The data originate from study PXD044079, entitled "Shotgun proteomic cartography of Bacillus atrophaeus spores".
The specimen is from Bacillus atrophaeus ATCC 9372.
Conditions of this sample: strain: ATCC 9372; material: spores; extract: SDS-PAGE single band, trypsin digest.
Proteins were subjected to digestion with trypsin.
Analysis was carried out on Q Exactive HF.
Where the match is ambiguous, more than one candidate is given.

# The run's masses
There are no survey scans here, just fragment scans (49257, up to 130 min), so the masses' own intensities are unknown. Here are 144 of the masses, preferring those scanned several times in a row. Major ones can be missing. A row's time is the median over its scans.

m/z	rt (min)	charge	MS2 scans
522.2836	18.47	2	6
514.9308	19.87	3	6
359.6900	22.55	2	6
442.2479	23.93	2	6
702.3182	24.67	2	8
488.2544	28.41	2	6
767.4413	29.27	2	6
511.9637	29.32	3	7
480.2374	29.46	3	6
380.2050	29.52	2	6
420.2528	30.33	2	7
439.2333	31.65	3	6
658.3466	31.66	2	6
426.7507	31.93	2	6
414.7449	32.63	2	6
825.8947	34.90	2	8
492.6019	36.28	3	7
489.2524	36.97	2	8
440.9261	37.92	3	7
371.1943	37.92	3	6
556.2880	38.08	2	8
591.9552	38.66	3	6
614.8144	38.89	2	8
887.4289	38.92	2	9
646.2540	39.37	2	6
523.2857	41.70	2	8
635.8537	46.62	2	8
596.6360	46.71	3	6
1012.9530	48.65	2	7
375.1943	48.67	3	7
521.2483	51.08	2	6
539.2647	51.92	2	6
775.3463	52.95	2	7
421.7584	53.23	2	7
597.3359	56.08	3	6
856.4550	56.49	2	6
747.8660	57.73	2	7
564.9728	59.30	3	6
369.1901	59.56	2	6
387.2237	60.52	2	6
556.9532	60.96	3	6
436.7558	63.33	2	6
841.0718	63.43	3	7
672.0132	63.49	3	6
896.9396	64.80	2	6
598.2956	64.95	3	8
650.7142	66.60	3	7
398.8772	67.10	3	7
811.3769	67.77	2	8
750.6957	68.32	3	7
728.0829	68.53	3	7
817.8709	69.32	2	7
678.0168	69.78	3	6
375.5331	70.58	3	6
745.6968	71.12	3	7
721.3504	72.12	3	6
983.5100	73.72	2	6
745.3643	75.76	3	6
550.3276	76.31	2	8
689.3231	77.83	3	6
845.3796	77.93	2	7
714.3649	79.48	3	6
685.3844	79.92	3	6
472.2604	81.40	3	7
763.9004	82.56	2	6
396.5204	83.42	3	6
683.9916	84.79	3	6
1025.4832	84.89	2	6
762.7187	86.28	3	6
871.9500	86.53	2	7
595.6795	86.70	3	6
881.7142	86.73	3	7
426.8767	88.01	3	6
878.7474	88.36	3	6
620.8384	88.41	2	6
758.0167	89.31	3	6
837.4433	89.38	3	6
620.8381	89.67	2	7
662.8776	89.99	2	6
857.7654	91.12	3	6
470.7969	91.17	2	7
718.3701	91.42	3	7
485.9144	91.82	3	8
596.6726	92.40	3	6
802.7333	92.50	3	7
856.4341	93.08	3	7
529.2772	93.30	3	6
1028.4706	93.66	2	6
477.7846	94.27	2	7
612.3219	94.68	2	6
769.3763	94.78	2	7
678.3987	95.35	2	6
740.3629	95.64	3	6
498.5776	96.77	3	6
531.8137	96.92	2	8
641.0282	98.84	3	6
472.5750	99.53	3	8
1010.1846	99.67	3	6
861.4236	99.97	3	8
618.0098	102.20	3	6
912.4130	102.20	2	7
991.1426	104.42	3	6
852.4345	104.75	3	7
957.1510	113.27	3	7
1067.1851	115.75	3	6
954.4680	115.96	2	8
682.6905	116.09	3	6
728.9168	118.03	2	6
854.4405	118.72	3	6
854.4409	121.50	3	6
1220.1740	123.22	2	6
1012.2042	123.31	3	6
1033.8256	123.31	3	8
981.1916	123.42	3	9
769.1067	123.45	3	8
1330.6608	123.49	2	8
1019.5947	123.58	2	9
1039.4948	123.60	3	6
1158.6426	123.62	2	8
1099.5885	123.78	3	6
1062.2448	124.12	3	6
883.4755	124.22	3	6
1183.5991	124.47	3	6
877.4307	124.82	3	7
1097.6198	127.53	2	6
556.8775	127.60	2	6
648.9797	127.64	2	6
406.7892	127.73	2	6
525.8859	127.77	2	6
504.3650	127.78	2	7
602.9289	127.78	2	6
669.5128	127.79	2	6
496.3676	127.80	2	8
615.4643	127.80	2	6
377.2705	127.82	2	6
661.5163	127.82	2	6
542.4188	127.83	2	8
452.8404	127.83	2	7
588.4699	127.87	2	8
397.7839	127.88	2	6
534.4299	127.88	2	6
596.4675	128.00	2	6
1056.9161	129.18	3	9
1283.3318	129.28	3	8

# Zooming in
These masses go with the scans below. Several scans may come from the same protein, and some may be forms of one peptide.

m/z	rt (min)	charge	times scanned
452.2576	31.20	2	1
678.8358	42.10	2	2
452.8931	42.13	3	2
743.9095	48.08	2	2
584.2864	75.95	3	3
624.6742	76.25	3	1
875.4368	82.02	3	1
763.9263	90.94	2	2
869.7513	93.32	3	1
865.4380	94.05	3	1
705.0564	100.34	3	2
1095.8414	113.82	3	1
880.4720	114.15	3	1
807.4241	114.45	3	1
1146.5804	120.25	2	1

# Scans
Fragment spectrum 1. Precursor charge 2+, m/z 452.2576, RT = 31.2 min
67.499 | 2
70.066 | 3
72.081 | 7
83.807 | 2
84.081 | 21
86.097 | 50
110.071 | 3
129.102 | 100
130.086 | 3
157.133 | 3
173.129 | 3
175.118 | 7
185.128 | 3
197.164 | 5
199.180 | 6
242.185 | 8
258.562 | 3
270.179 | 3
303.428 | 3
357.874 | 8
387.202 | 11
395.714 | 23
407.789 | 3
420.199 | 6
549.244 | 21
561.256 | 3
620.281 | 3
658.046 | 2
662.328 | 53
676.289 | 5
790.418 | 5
Matched peaks:
175.118 → y1
420.199 → y3
549.244 → y4
662.328 → y5
790.418 → y6
395.714 → y6^2+
242.185 → b2
387.202 → y6-17^2+
84.081 → immonium K-17
86.097 → immonium L/I
Interpretation: IKIENMR
Estimated confidence: very strong

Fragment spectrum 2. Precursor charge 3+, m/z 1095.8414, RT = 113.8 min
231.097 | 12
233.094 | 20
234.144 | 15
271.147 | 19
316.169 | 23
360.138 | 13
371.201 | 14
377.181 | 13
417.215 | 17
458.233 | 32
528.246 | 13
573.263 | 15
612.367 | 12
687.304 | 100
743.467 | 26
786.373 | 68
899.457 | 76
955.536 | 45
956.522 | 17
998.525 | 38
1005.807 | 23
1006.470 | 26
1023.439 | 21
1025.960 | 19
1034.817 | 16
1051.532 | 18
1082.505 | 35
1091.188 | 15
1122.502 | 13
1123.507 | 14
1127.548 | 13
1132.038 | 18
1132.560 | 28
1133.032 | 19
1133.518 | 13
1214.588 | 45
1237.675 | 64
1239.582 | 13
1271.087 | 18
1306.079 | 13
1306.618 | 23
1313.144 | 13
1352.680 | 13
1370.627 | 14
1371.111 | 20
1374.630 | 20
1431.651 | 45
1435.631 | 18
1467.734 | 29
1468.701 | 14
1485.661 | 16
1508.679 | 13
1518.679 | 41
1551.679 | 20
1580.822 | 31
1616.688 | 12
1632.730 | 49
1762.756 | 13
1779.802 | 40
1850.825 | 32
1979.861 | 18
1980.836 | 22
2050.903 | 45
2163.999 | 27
Matched peaks:
234.144 → y2
371.201 → y3
458.233 → y4
573.263 → y5
687.304 → y6
786.373 → y7
899.457 → y8
998.525 → y9
1127.548 → y10
1214.588 → y11
1374.630 → y12
1431.651 → y13
1518.679 → y14
1632.730 → y15
1779.802 → y16
1850.825 → y17
1979.861 → y18
2050.903 → y19
1025.960 → y19^2+
2163.999 → y20
1082.505 → y20^2+
1132.038 → y21^2+
1370.627 → y25^2+
1485.661 → y27^2+
316.169 → b3
417.215 → b4
1023.439 → b9
1122.502 → b10
1306.618 → b12
1762.756 → y16-17
1123.507 → y21-17^2+
528.246 → b5-18
231.097 → int(TE)
233.094 → int(MT)
360.138 → int(TEE)
377.181 → int(NYV)
Interpretation: AIMTEEANYVIAEAFNSGC(cam)SEVLVNDSHSK
Estimated confidence: very strong

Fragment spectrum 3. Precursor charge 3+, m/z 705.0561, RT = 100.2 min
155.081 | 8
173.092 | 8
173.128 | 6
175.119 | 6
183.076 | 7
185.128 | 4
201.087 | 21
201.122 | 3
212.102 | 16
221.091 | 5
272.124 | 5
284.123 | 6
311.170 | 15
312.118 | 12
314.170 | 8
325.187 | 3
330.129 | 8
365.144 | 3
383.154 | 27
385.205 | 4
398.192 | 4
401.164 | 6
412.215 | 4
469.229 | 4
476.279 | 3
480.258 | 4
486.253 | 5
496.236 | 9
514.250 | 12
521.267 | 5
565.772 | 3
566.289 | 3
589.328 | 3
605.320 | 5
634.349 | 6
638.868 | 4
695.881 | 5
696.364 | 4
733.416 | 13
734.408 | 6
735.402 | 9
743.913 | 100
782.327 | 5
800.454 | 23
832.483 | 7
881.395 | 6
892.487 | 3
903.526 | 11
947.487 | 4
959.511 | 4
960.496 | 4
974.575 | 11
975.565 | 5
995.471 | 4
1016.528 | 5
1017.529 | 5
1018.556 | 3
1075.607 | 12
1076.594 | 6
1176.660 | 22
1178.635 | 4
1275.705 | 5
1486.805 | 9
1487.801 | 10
Matched peaks:
175.119 → y1
476.279 → y4
605.320 → y5
733.416 → y6
832.483 → y7
903.526 → y8
974.575 → y9
1075.607 → y10
1176.660 → y11
1275.705 → y12
1486.805 → y14
743.913 → y14^2+
800.454 → y15^2+
201.087 → b2
330.129 → b3
401.164 → b4
514.250 → b5
735.402 → y14-17^2+
183.076 → b2-18
312.118 → b3-18
383.154 → b4-18
496.236 → b5-18
173.092 → a2
486.253 → a5
173.128 → int(VT-28)
185.128 → int(AL)
201.122 → int(VT)
212.102 → int(PN)
272.124 → int(AEA)
311.170 → int(PNV)
314.170 → int(EAL)
325.187 → int(IPN)
385.205 → int(AEAL)
412.215 → int(PNVT)
1487.801 → y14 M+1
Interpretation: EAEALIPNVTTAAVKETISR
Estimated confidence: very strong

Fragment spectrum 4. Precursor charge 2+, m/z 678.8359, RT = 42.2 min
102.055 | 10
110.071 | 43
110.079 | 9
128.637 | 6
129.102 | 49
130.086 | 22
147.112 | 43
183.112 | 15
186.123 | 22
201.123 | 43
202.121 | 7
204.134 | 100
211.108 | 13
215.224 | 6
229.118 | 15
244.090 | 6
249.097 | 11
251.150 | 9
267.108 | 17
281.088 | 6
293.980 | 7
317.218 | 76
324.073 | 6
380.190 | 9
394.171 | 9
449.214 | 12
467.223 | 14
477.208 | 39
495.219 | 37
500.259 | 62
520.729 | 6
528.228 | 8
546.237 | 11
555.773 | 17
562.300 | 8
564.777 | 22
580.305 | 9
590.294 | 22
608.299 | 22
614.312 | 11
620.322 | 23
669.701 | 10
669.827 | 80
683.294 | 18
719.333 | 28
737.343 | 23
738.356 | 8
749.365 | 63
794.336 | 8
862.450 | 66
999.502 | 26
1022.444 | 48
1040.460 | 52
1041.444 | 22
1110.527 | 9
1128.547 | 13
Matched peaks:
147.112 → y1
204.134 → y2
317.218 → y3
620.322 → y6
749.365 → y7
862.450 → y8
999.502 → y9
500.259 → y9^2+
1128.547 → y10
564.777 → y10^2+
614.312 → y11^2+
229.118 → b2
495.219 → b4
608.299 → b5
737.343 → b6
1040.460 → b9
520.729 → b9^2+
129.102 → y1-18
130.086 → y1-17
186.123 → y2-18
1110.527 → y10-18
555.773 → y10-18^2+
211.108 → b2-18
477.208 → b4-18
590.294 → b5-18
719.333 → b6-18
1022.444 → b9-18
102.055 → a1
201.123 → a2
467.223 → a4
580.305 → a5
669.827 → precursor-18^2+
249.097 → int(EH-18)
251.150 → int(HL)
267.108 → int(EH)
380.190 → int(EHL)
110.071 → immonium H
Interpretation: EVEHLETSDIGK
Estimated confidence: very strong

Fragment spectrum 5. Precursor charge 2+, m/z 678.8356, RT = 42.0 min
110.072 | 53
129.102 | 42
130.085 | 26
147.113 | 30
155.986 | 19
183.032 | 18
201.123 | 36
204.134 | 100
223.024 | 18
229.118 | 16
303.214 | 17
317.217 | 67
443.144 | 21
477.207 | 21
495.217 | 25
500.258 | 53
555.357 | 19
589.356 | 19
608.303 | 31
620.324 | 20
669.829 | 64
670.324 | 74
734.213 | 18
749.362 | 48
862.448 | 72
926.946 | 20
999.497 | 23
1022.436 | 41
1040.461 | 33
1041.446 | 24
The same precursor as scan 4 and at about the same time. Shared peaks include scan 4's y1, y2, y3, y6, y7, y8, y9 and y9^2+.
Matched peaks:
147.113 → y1
204.134 → y2
317.217 → y3
620.324 → y6
749.362 → y7
862.448 → y8
999.497 → y9
500.258 → y9^2+
229.118 → b2
495.217 → b4
608.303 → b5
1040.461 → b9
129.102 → y1-18
130.085 → y1-17
477.207 → b4-18
1022.436 → b9-18
201.123 → a2
669.829 → precursor-18^2+
670.324 → precursor-17^2+
110.072 → immonium H
Interpretation: EVEHLETSDIGK
Estimated confidence: very strong

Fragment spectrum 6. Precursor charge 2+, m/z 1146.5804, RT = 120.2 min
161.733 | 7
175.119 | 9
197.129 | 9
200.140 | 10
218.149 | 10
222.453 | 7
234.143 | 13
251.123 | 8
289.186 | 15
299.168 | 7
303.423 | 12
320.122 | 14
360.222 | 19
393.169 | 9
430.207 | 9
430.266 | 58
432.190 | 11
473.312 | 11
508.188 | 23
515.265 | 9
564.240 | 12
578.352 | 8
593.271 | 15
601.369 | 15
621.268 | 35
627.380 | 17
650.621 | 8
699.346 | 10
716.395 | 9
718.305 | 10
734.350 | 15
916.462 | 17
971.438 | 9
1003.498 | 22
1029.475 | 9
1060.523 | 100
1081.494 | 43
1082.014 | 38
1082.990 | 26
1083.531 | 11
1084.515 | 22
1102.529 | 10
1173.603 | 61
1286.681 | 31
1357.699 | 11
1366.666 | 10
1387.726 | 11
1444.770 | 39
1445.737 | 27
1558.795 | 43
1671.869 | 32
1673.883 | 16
Matched peaks:
218.149 → y2
289.186 → y3
360.222 → y4
473.312 → y5
601.369 → y6
716.395 → y7
916.462 → y9
1003.498 → y10
1060.523 → y11
1173.603 → y12
1286.681 → y13
1387.726 → y14
1444.770 → y15
1558.795 → y16
1671.869 → y17
320.122 → b3
508.188 → b5
621.268 → b6
734.350 → b7
1102.529 → b11-17
593.271 → a6
Interpretation: GDFMGILNGTIIGSAEDQLAAAK
Estimated confidence: very strong

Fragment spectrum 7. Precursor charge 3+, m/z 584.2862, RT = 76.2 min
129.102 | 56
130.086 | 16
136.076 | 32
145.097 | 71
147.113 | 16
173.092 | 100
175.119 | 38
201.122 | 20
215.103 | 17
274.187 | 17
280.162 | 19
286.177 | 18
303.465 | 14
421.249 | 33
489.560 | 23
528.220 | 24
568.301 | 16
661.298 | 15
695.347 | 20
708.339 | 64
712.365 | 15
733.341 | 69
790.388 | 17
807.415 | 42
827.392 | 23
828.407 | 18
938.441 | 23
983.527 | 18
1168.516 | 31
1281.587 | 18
Matched peaks:
147.113 → y1
708.339 → y6
807.415 → y7
938.441 → y8
1168.516 → y10
1281.587 → y11
733.341 → y13^2+
173.092 → b2
286.177 → b3
129.102 → y1-18
130.086 → y1-17
790.388 → y7-17
145.097 → a2
201.122 → int(SL)
Interpretation: TALPSLDDMVSAEHHK
Estimated confidence: very strong

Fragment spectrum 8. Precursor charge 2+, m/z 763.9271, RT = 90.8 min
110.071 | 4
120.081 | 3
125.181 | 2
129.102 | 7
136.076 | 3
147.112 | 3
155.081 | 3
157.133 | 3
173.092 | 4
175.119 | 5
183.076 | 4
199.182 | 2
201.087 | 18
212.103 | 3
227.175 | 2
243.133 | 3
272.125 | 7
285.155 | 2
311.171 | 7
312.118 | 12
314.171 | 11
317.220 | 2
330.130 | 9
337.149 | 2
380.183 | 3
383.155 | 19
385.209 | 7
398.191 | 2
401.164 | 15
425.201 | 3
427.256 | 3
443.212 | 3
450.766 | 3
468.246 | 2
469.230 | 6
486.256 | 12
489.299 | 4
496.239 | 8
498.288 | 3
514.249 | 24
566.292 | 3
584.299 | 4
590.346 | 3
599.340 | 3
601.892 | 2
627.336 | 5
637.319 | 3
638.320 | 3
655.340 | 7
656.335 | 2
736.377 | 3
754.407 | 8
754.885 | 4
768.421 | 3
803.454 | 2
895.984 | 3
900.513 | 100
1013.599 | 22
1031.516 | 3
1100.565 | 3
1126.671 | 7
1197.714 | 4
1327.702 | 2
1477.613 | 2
Against scan 3, the neutral mass is about 586.31 Da lighter. The peaks in common include that scan's b2, b3, b4 and b5. Moved by the same mass: scan 3's y6 to 147.112 (y1 here), y8 to 317.220 (y3 here), y10 to 489.299 (y5 here), y11 to 590.346 (y6 here), y14 to 900.513 (y9 here).
Matched peaks:
147.112 → y1
317.220 → y3
489.299 → y5
590.346 → y6
803.454 → y8
900.513 → y9
450.766 → y9^2+
1013.599 → y10
1126.671 → y11
1197.714 → y12
201.087 → b2
330.130 → b3
401.164 → b4
514.249 → b5
627.336 → b6
129.102 → y1-18
498.288 → y10-18^2+
183.076 → b2-18
312.118 → b3-18
383.155 → b4-18
496.239 → b5-18
173.092 → a2
486.256 → a5
599.340 → a6
212.103 → int(PN)
227.175 → int(LI)
272.125 → int(AEA)
311.171 → int(PNV)
314.171 → int(EAL)
385.209 → int(AEAL)
427.256 → int(EALI)
584.299 → int(PNVTTA)
Interpretation: EAEALIPNVTTAAVK
Estimated confidence: very strong

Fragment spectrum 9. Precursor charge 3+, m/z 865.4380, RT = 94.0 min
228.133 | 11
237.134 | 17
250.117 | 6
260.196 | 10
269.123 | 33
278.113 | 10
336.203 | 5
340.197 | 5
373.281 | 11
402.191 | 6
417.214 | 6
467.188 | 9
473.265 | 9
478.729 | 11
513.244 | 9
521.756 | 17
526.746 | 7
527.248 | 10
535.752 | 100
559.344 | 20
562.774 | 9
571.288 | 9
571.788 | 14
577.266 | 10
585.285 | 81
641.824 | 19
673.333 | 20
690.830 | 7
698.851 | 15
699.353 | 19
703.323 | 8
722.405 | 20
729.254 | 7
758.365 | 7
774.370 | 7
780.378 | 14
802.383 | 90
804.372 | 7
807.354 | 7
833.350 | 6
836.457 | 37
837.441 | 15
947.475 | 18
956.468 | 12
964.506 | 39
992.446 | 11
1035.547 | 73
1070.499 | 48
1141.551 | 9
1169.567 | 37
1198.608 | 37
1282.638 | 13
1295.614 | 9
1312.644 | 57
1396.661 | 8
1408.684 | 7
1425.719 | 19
Matched peaks:
260.196 → y2
373.281 → y3
559.344 → y5
722.405 → y6
836.457 → y7
964.506 → y8
1035.547 → y9
1198.608 → y10
1312.644 → y11
1425.719 → y12
237.134 → b2
336.203 → b3
473.265 → b4
673.333 → b6
802.383 → b7
956.468 → b9
478.729 → b9^2+
1070.499 → b10
535.752 → b10^2+
1169.567 → b11
585.285 → b11^2+
1282.638 → b12
641.824 → b12^2+
698.851 → b13^2+
780.378 → b14^2+
947.475 → y8-17
1295.614 → y11-17
1408.684 → y12-17
228.133 → b4-18^2+
526.746 → b10-18^2+
527.248 → b10-17^2+
250.117 → int(NY-28)
269.123 → int(PGN)
278.113 → int(NY)
467.188 → int(HAEE)
699.353 → b13^2+ M+1
Interpretation: VHVHAEEPGNVLNYAQNYGELIK
Estimated confidence: very strong

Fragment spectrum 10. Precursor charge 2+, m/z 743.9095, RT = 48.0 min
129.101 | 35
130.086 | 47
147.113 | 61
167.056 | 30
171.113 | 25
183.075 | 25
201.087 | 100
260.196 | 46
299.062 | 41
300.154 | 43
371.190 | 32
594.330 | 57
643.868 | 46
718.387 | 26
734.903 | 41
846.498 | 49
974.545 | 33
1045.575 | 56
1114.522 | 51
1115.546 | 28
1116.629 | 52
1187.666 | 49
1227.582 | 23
Matched peaks:
147.113 → y1
260.196 → y2
718.387 → y6
846.498 → y7
974.545 → y8
1045.575 → y9
1116.629 → y10
1187.666 → y11
594.330 → y11^2+
643.868 → y12^2+
201.087 → b2
300.154 → b3
371.190 → b4
1114.522 → b11
129.101 → y1-18
130.086 → y1-17
183.075 → b2-18
734.903 → precursor-18^2+
171.113 → int(AV)
Interpretation: EAVAAAQKETDIIK
Estimated confidence: very strong

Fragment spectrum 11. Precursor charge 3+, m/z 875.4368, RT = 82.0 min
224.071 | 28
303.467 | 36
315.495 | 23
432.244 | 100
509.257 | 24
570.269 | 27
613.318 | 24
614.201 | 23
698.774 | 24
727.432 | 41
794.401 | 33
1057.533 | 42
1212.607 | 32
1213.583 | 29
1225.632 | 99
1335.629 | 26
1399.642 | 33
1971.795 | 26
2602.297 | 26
Matched peaks:
432.244 → y4
727.432 → y7
1057.533 → y11
1225.632 → y13
613.318 → y13^2+
570.269 → b10^2+
1399.642 → b12
Interpretation: EQHTSIISQDLM(ox)PADSGAPVVPSTK
Estimated confidence: weak

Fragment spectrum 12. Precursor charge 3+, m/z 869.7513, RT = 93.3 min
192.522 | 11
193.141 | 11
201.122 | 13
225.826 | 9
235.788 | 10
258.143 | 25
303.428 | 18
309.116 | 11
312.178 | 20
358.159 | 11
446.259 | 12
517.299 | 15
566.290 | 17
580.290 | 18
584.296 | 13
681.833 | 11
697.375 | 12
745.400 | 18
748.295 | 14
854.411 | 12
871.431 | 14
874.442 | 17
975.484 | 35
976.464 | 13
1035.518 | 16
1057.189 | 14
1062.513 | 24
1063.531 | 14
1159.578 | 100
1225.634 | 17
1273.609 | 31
Matched peaks:
446.259 → y4
517.299 → y5
745.400 → y7
874.442 → y8
975.484 → y9
1062.513 → y10
1159.578 → y11
580.290 → y11^2+
1273.609 → y12
201.122 → b2
258.143 → b3
584.296 → b7-18
697.375 → b8-18
358.159 → int(EDI)
Interpretation: SIGASSVIEGGQTM(ox)NPSTEDIAEAVK
Estimated confidence: strong

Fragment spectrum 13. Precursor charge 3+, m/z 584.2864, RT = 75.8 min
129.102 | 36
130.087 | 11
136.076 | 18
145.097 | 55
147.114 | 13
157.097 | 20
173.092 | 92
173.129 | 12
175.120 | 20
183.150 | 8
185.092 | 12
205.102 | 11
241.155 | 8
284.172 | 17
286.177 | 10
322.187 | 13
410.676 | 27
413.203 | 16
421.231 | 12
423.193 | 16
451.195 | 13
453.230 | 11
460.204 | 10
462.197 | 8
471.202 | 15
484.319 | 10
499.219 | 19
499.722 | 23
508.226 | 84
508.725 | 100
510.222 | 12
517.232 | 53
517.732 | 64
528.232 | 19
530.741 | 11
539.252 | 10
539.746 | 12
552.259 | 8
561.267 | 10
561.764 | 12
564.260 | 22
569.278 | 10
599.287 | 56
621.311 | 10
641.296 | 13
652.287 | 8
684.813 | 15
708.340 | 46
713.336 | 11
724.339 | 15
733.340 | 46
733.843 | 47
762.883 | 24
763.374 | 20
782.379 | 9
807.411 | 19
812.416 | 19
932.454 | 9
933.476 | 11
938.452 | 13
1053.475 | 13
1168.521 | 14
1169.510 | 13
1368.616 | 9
The same precursor as scan 7 and at about the same time. Recurring here: scan 7's b2, b3, y1, y6, y7, y8 and y13^2+.
Matched peaks:
147.114 → y1
284.172 → y2
421.231 → y3
621.311 → y5
708.340 → y6
807.411 → y7
938.452 → y8
1053.475 → y9
641.296 → y11^2+
1368.616 → y12
684.813 → y12^2+
733.340 → y13^2+
173.092 → b2
286.177 → b3
129.102 → y1-18
130.087 → y1-17
724.339 → y13-18^2+
145.097 → a2
413.203 → int(PSLD)
528.232 → int(PSLDD)
733.843 → y13^2+ M+1
Interpretation: TALPSLDDMVSAEHHK
Estimated confidence: very strong

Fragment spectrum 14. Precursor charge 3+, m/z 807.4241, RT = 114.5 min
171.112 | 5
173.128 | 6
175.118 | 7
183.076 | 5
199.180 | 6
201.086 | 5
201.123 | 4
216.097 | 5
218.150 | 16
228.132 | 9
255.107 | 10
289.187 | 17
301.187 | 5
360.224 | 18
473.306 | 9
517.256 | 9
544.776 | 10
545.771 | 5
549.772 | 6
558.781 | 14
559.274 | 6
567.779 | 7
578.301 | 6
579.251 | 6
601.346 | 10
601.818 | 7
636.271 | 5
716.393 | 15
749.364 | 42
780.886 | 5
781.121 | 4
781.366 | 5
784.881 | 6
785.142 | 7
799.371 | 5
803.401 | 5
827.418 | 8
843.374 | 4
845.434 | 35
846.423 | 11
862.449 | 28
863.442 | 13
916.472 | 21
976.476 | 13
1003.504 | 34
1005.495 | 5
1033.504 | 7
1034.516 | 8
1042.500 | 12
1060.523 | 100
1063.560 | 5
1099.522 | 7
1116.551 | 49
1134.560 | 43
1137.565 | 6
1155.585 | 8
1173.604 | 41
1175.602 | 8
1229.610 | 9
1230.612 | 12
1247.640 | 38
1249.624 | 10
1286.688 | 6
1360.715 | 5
Against scan 6, this peptide measures about 128.10 Da heavier. Shared peaks include that scan's y4, y5, y7, y9, y10, y11, y12 and y13. Shifted by that mass: scan 6's b6 to 749.364 (b7 here), b7 to 862.449 (b8 here).
Matched peaks:
218.150 → y2
289.187 → y3
360.224 → y4
473.306 → y5
301.187 → y6^2+
716.393 → y7
845.434 → y8
916.472 → y9
1003.504 → y10
1060.523 → y11
1173.604 → y12
1286.688 → y13
579.251 → b5
636.271 → b6
749.364 → b7
862.449 → b8
976.476 → b9
1033.504 → b10
517.256 → b10^2+
1134.560 → b11
567.779 → b11^2+
1247.640 → b12
1360.715 → b13
1137.565 → b23^2+
201.123 → y2-17
827.418 → y8-18
1042.500 → y11-18
1155.585 → y12-18
578.301 → y12-18^2+
216.097 → b4-17^2+
1116.551 → b11-18
558.781 → b11-18^2+
559.274 → b11-17^2+
1230.612 → b12-17
171.112 → int(GI)
183.076 → int(AE-18)
201.086 → int(AE)
228.132 → int(LN)
1034.516 → b10 M+1
Interpretation: KGDFMGILNGTIIGSAEDQLAAAK
Estimated confidence: very strong

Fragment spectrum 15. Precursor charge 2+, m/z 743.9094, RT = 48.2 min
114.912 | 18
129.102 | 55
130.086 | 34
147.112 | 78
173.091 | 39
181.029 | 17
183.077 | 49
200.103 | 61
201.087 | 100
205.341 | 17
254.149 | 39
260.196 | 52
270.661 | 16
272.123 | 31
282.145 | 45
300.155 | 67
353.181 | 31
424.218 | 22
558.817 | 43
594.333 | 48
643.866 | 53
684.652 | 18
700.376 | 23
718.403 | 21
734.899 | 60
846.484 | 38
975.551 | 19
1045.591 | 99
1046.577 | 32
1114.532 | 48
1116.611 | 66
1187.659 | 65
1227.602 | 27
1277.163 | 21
The same precursor as scan 10 and at about the same time. The peaks in common include scan 10's y2, y6, y7, y9, y10, y11, y11^2+ and y12^2+.
Matched peaks:
147.112 → y1
260.196 → y2
718.403 → y6
846.484 → y7
1045.591 → y9
1116.611 → y10
558.817 → y10^2+
1187.659 → y11
594.333 → y11^2+
643.866 → y12^2+
201.087 → b2
300.155 → b3
1114.532 → b11
1227.602 → b12
129.102 → y1-18
130.086 → y1-17
700.376 → y6-18
183.077 → b2-18
282.145 → b3-18
353.181 → b4-18
424.218 → b5-18
173.091 → a2
734.899 → precursor-18^2+
200.103 → int(AQ)
Interpretation: EAVAAAQKETDIIK
Estimated confidence: very strong

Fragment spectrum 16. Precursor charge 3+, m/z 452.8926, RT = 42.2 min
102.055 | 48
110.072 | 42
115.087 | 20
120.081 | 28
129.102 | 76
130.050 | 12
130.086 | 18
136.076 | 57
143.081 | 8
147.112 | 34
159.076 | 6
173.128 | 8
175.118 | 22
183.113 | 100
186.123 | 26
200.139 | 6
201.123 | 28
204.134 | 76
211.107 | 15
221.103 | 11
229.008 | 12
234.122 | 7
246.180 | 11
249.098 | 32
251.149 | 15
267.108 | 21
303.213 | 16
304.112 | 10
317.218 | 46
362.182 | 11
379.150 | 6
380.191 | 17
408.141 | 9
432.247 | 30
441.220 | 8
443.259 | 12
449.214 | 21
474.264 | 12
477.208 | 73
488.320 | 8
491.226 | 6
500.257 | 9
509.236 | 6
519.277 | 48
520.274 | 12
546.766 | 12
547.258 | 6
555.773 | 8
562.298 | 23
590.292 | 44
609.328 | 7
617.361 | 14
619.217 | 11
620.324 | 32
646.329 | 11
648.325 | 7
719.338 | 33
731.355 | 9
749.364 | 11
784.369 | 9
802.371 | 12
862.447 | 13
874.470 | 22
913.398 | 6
The same neutral mass as scan 5, at another charge and at about the same time. Shared peaks include scan 5's y1, y2, y3, y6, y7, y8 and y9^2+.
Matched peaks:
147.112 → y1
204.134 → y2
317.218 → y3
432.247 → y4
519.277 → y5
620.324 → y6
749.364 → y7
862.447 → y8
500.257 → y9^2+
129.102 → y1-18
130.086 → y1-17
186.123 → y2-18
731.355 → y7-18
555.773 → y10-18^2+
211.107 → b2-18
477.208 → b4-18
590.292 → b5-18
719.338 → b6-18
102.055 → a1
201.123 → a2
249.098 → int(EH-18)
251.149 → int(HL)
267.108 → int(EH)
304.112 → int(TSD)
362.182 → int(EHL-18)
380.191 → int(EHL)
509.236 → int(EHLE)
110.072 → immonium H
Interpretation: EVEHLETSDIGK
Estimated confidence: very strong

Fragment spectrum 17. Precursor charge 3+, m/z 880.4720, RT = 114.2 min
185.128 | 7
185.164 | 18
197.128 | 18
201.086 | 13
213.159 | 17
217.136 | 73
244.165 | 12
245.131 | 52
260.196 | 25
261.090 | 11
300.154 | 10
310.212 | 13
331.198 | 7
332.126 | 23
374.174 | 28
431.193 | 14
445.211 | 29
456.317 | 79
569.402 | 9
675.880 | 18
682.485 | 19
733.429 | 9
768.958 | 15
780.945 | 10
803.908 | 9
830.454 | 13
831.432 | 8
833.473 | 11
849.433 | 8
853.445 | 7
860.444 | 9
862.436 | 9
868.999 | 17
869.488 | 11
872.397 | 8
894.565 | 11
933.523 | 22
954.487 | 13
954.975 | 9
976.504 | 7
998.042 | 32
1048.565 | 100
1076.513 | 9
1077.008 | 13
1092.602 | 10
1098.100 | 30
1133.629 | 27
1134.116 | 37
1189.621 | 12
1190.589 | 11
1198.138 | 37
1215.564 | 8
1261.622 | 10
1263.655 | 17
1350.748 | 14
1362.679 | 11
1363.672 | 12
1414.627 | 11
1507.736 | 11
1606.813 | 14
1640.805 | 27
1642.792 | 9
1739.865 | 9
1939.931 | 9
Matched peaks:
260.196 → y2
456.317 → y4
569.402 → y5
682.485 → y6
894.565 → y8
768.958 → y14^2+
833.473 → y15^2+
868.999 → y16^2+
933.523 → y17^2+
998.042 → y18^2+
1048.565 → y19^2+
1098.100 → y20^2+
1198.138 → y22^2+
1263.655 → y23^2+
245.131 → b2
374.174 → b3
445.211 → b4
1189.621 → y22-17^2+
217.136 → a2
185.164 → int(VL-28)
197.128 → int(PV)
201.086 → int(EA)
213.159 → int(VL)
261.090 → int(ME)
300.154 → int(EAV)
310.212 → int(LPV)
332.126 → int(MEA)
431.193 → int(MEAV)
Interpretation: LMEAVTEEAEASLNRTPDLLPVLK
Estimated confidence: very strong

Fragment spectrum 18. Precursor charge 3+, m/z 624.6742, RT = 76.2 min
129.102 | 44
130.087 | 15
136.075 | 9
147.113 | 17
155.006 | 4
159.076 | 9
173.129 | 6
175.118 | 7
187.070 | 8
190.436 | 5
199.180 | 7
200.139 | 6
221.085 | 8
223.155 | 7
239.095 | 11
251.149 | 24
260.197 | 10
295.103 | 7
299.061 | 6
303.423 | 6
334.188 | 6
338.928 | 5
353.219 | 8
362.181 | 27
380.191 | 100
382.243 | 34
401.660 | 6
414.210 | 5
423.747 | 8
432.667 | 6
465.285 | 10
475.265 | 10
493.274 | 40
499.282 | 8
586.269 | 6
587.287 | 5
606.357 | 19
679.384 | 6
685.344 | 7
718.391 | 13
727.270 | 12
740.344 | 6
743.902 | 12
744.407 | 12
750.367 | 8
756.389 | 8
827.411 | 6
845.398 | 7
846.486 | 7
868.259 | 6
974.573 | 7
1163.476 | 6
Compared with scan 10, the neutral mass is about 385.20 Da heavier. The peaks in common include that scan's y1, y2, y6 and y7. Moved by the same mass: that scan's b2 to 586.269 (b6 here), b3 to 685.344 (b7 here), b4 to 756.389 (b8 here).
Matched peaks:
147.113 → y1
260.197 → y2
718.391 → y6
846.486 → y7
423.747 → y7^2+
679.384 → y13^2+
743.902 → y14^2+
187.070 → b2
586.269 → b6
685.344 → b7
756.389 → b8
827.411 → b9
414.210 → b9^2+
750.367 → b15^2+
129.102 → y1-18
130.087 → y1-17
159.076 → a2
744.407 → y14^2+ M+1
Interpretation: DAAKEAVAAAQKETDIIK
Estimated confidence: very strong

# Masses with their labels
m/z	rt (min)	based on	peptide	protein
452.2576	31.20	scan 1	IKIENMR	Dihydroxyacetone/glyceraldehyde kinase (A0ABM5LWF2)
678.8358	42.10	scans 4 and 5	EVEHLETSDIGK	Dihydroxyacetone/glyceraldehyde kinase (A0ABM5LWF2)
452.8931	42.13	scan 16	EVEHLETSDIGK	Dihydroxyacetone/glyceraldehyde kinase (A0ABM5LWF2)
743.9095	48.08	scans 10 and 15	EAVAAAQKETDIIK	Dihydroxyacetone/glyceraldehyde kinase (A0ABM5LWF2)
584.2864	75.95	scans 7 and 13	TALPSLDDMVSAEHHK	Dihydroxyacetone/glyceraldehyde kinase (A0ABM5LWF2)
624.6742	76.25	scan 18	DAAKEAVAAAQKETDIIK	Dihydroxyacetone/glyceraldehyde kinase (A0ABM5LWF2)
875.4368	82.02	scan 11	EQHTSIISQDLM(ox)PADSGAPVVPSTK (uncertain)	Dihydroxyacetone/glyceraldehyde kinase (A0ABM5LWF2), if the peptide is right
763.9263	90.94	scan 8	EAEALIPNVTTAAVK	D-alanyl-aminopeptidase (A0ABM5LVK0)
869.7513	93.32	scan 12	SIGASSVIEGGQTM(ox)NPSTEDIAEAVK	Dihydroxyacetone/glyceraldehyde kinase (A0ABM5LWF2)
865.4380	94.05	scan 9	VHVHAEEPGNVLNYAQNYGELIK	Dihydroxyacetone/glyceraldehyde kinase (A0ABM5LWF2)
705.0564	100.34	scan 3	EAEALIPNVTTAAVKETISR	D-alanyl-aminopeptidase (A0ABM5LVK0)
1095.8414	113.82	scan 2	AIMTEEANYVIAEAFNSGC(cam)SEVLVNDSHSK	D-alanyl-aminopeptidase (A0ABM5LVK0)
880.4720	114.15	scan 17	LMEAVTEEAEASLNRTPDLLPVLK	Dihydroxyacetone/glyceraldehyde kinase (A0ABM5LWF2)
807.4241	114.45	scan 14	KGDFMGILNGTIIGSAEDQLAAAK	Dihydroxyacetone/glyceraldehyde kinase (A0ABM5LWF2)
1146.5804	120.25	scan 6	GDFMGILNGTIIGSAEDQLAAAK	Dihydroxyacetone/glyceraldehyde kinase (A0ABM5LWF2)

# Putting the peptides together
- Scans 1, 4, 5, 6, 7, 9, 10, 12, 13, 14, 15, 16, 17 and 18: 10 peptides of Dihydroxyacetone/glyceraldehyde kinase (BATR1942_05715, A0ABM5LWF2). These scans cover residues 56-67, 139-180, 212-227, 284-313, 359-384 and 474-497 of its 557 residues. Scan 11 may belong here too.
- Scans 2, 3 and 8: 3 peptides of D-alanyl-aminopeptidase (BATR1942_04145, A0ABM5LVK0). These scans cover residues 33-62 and 160-179 of its 274 residues.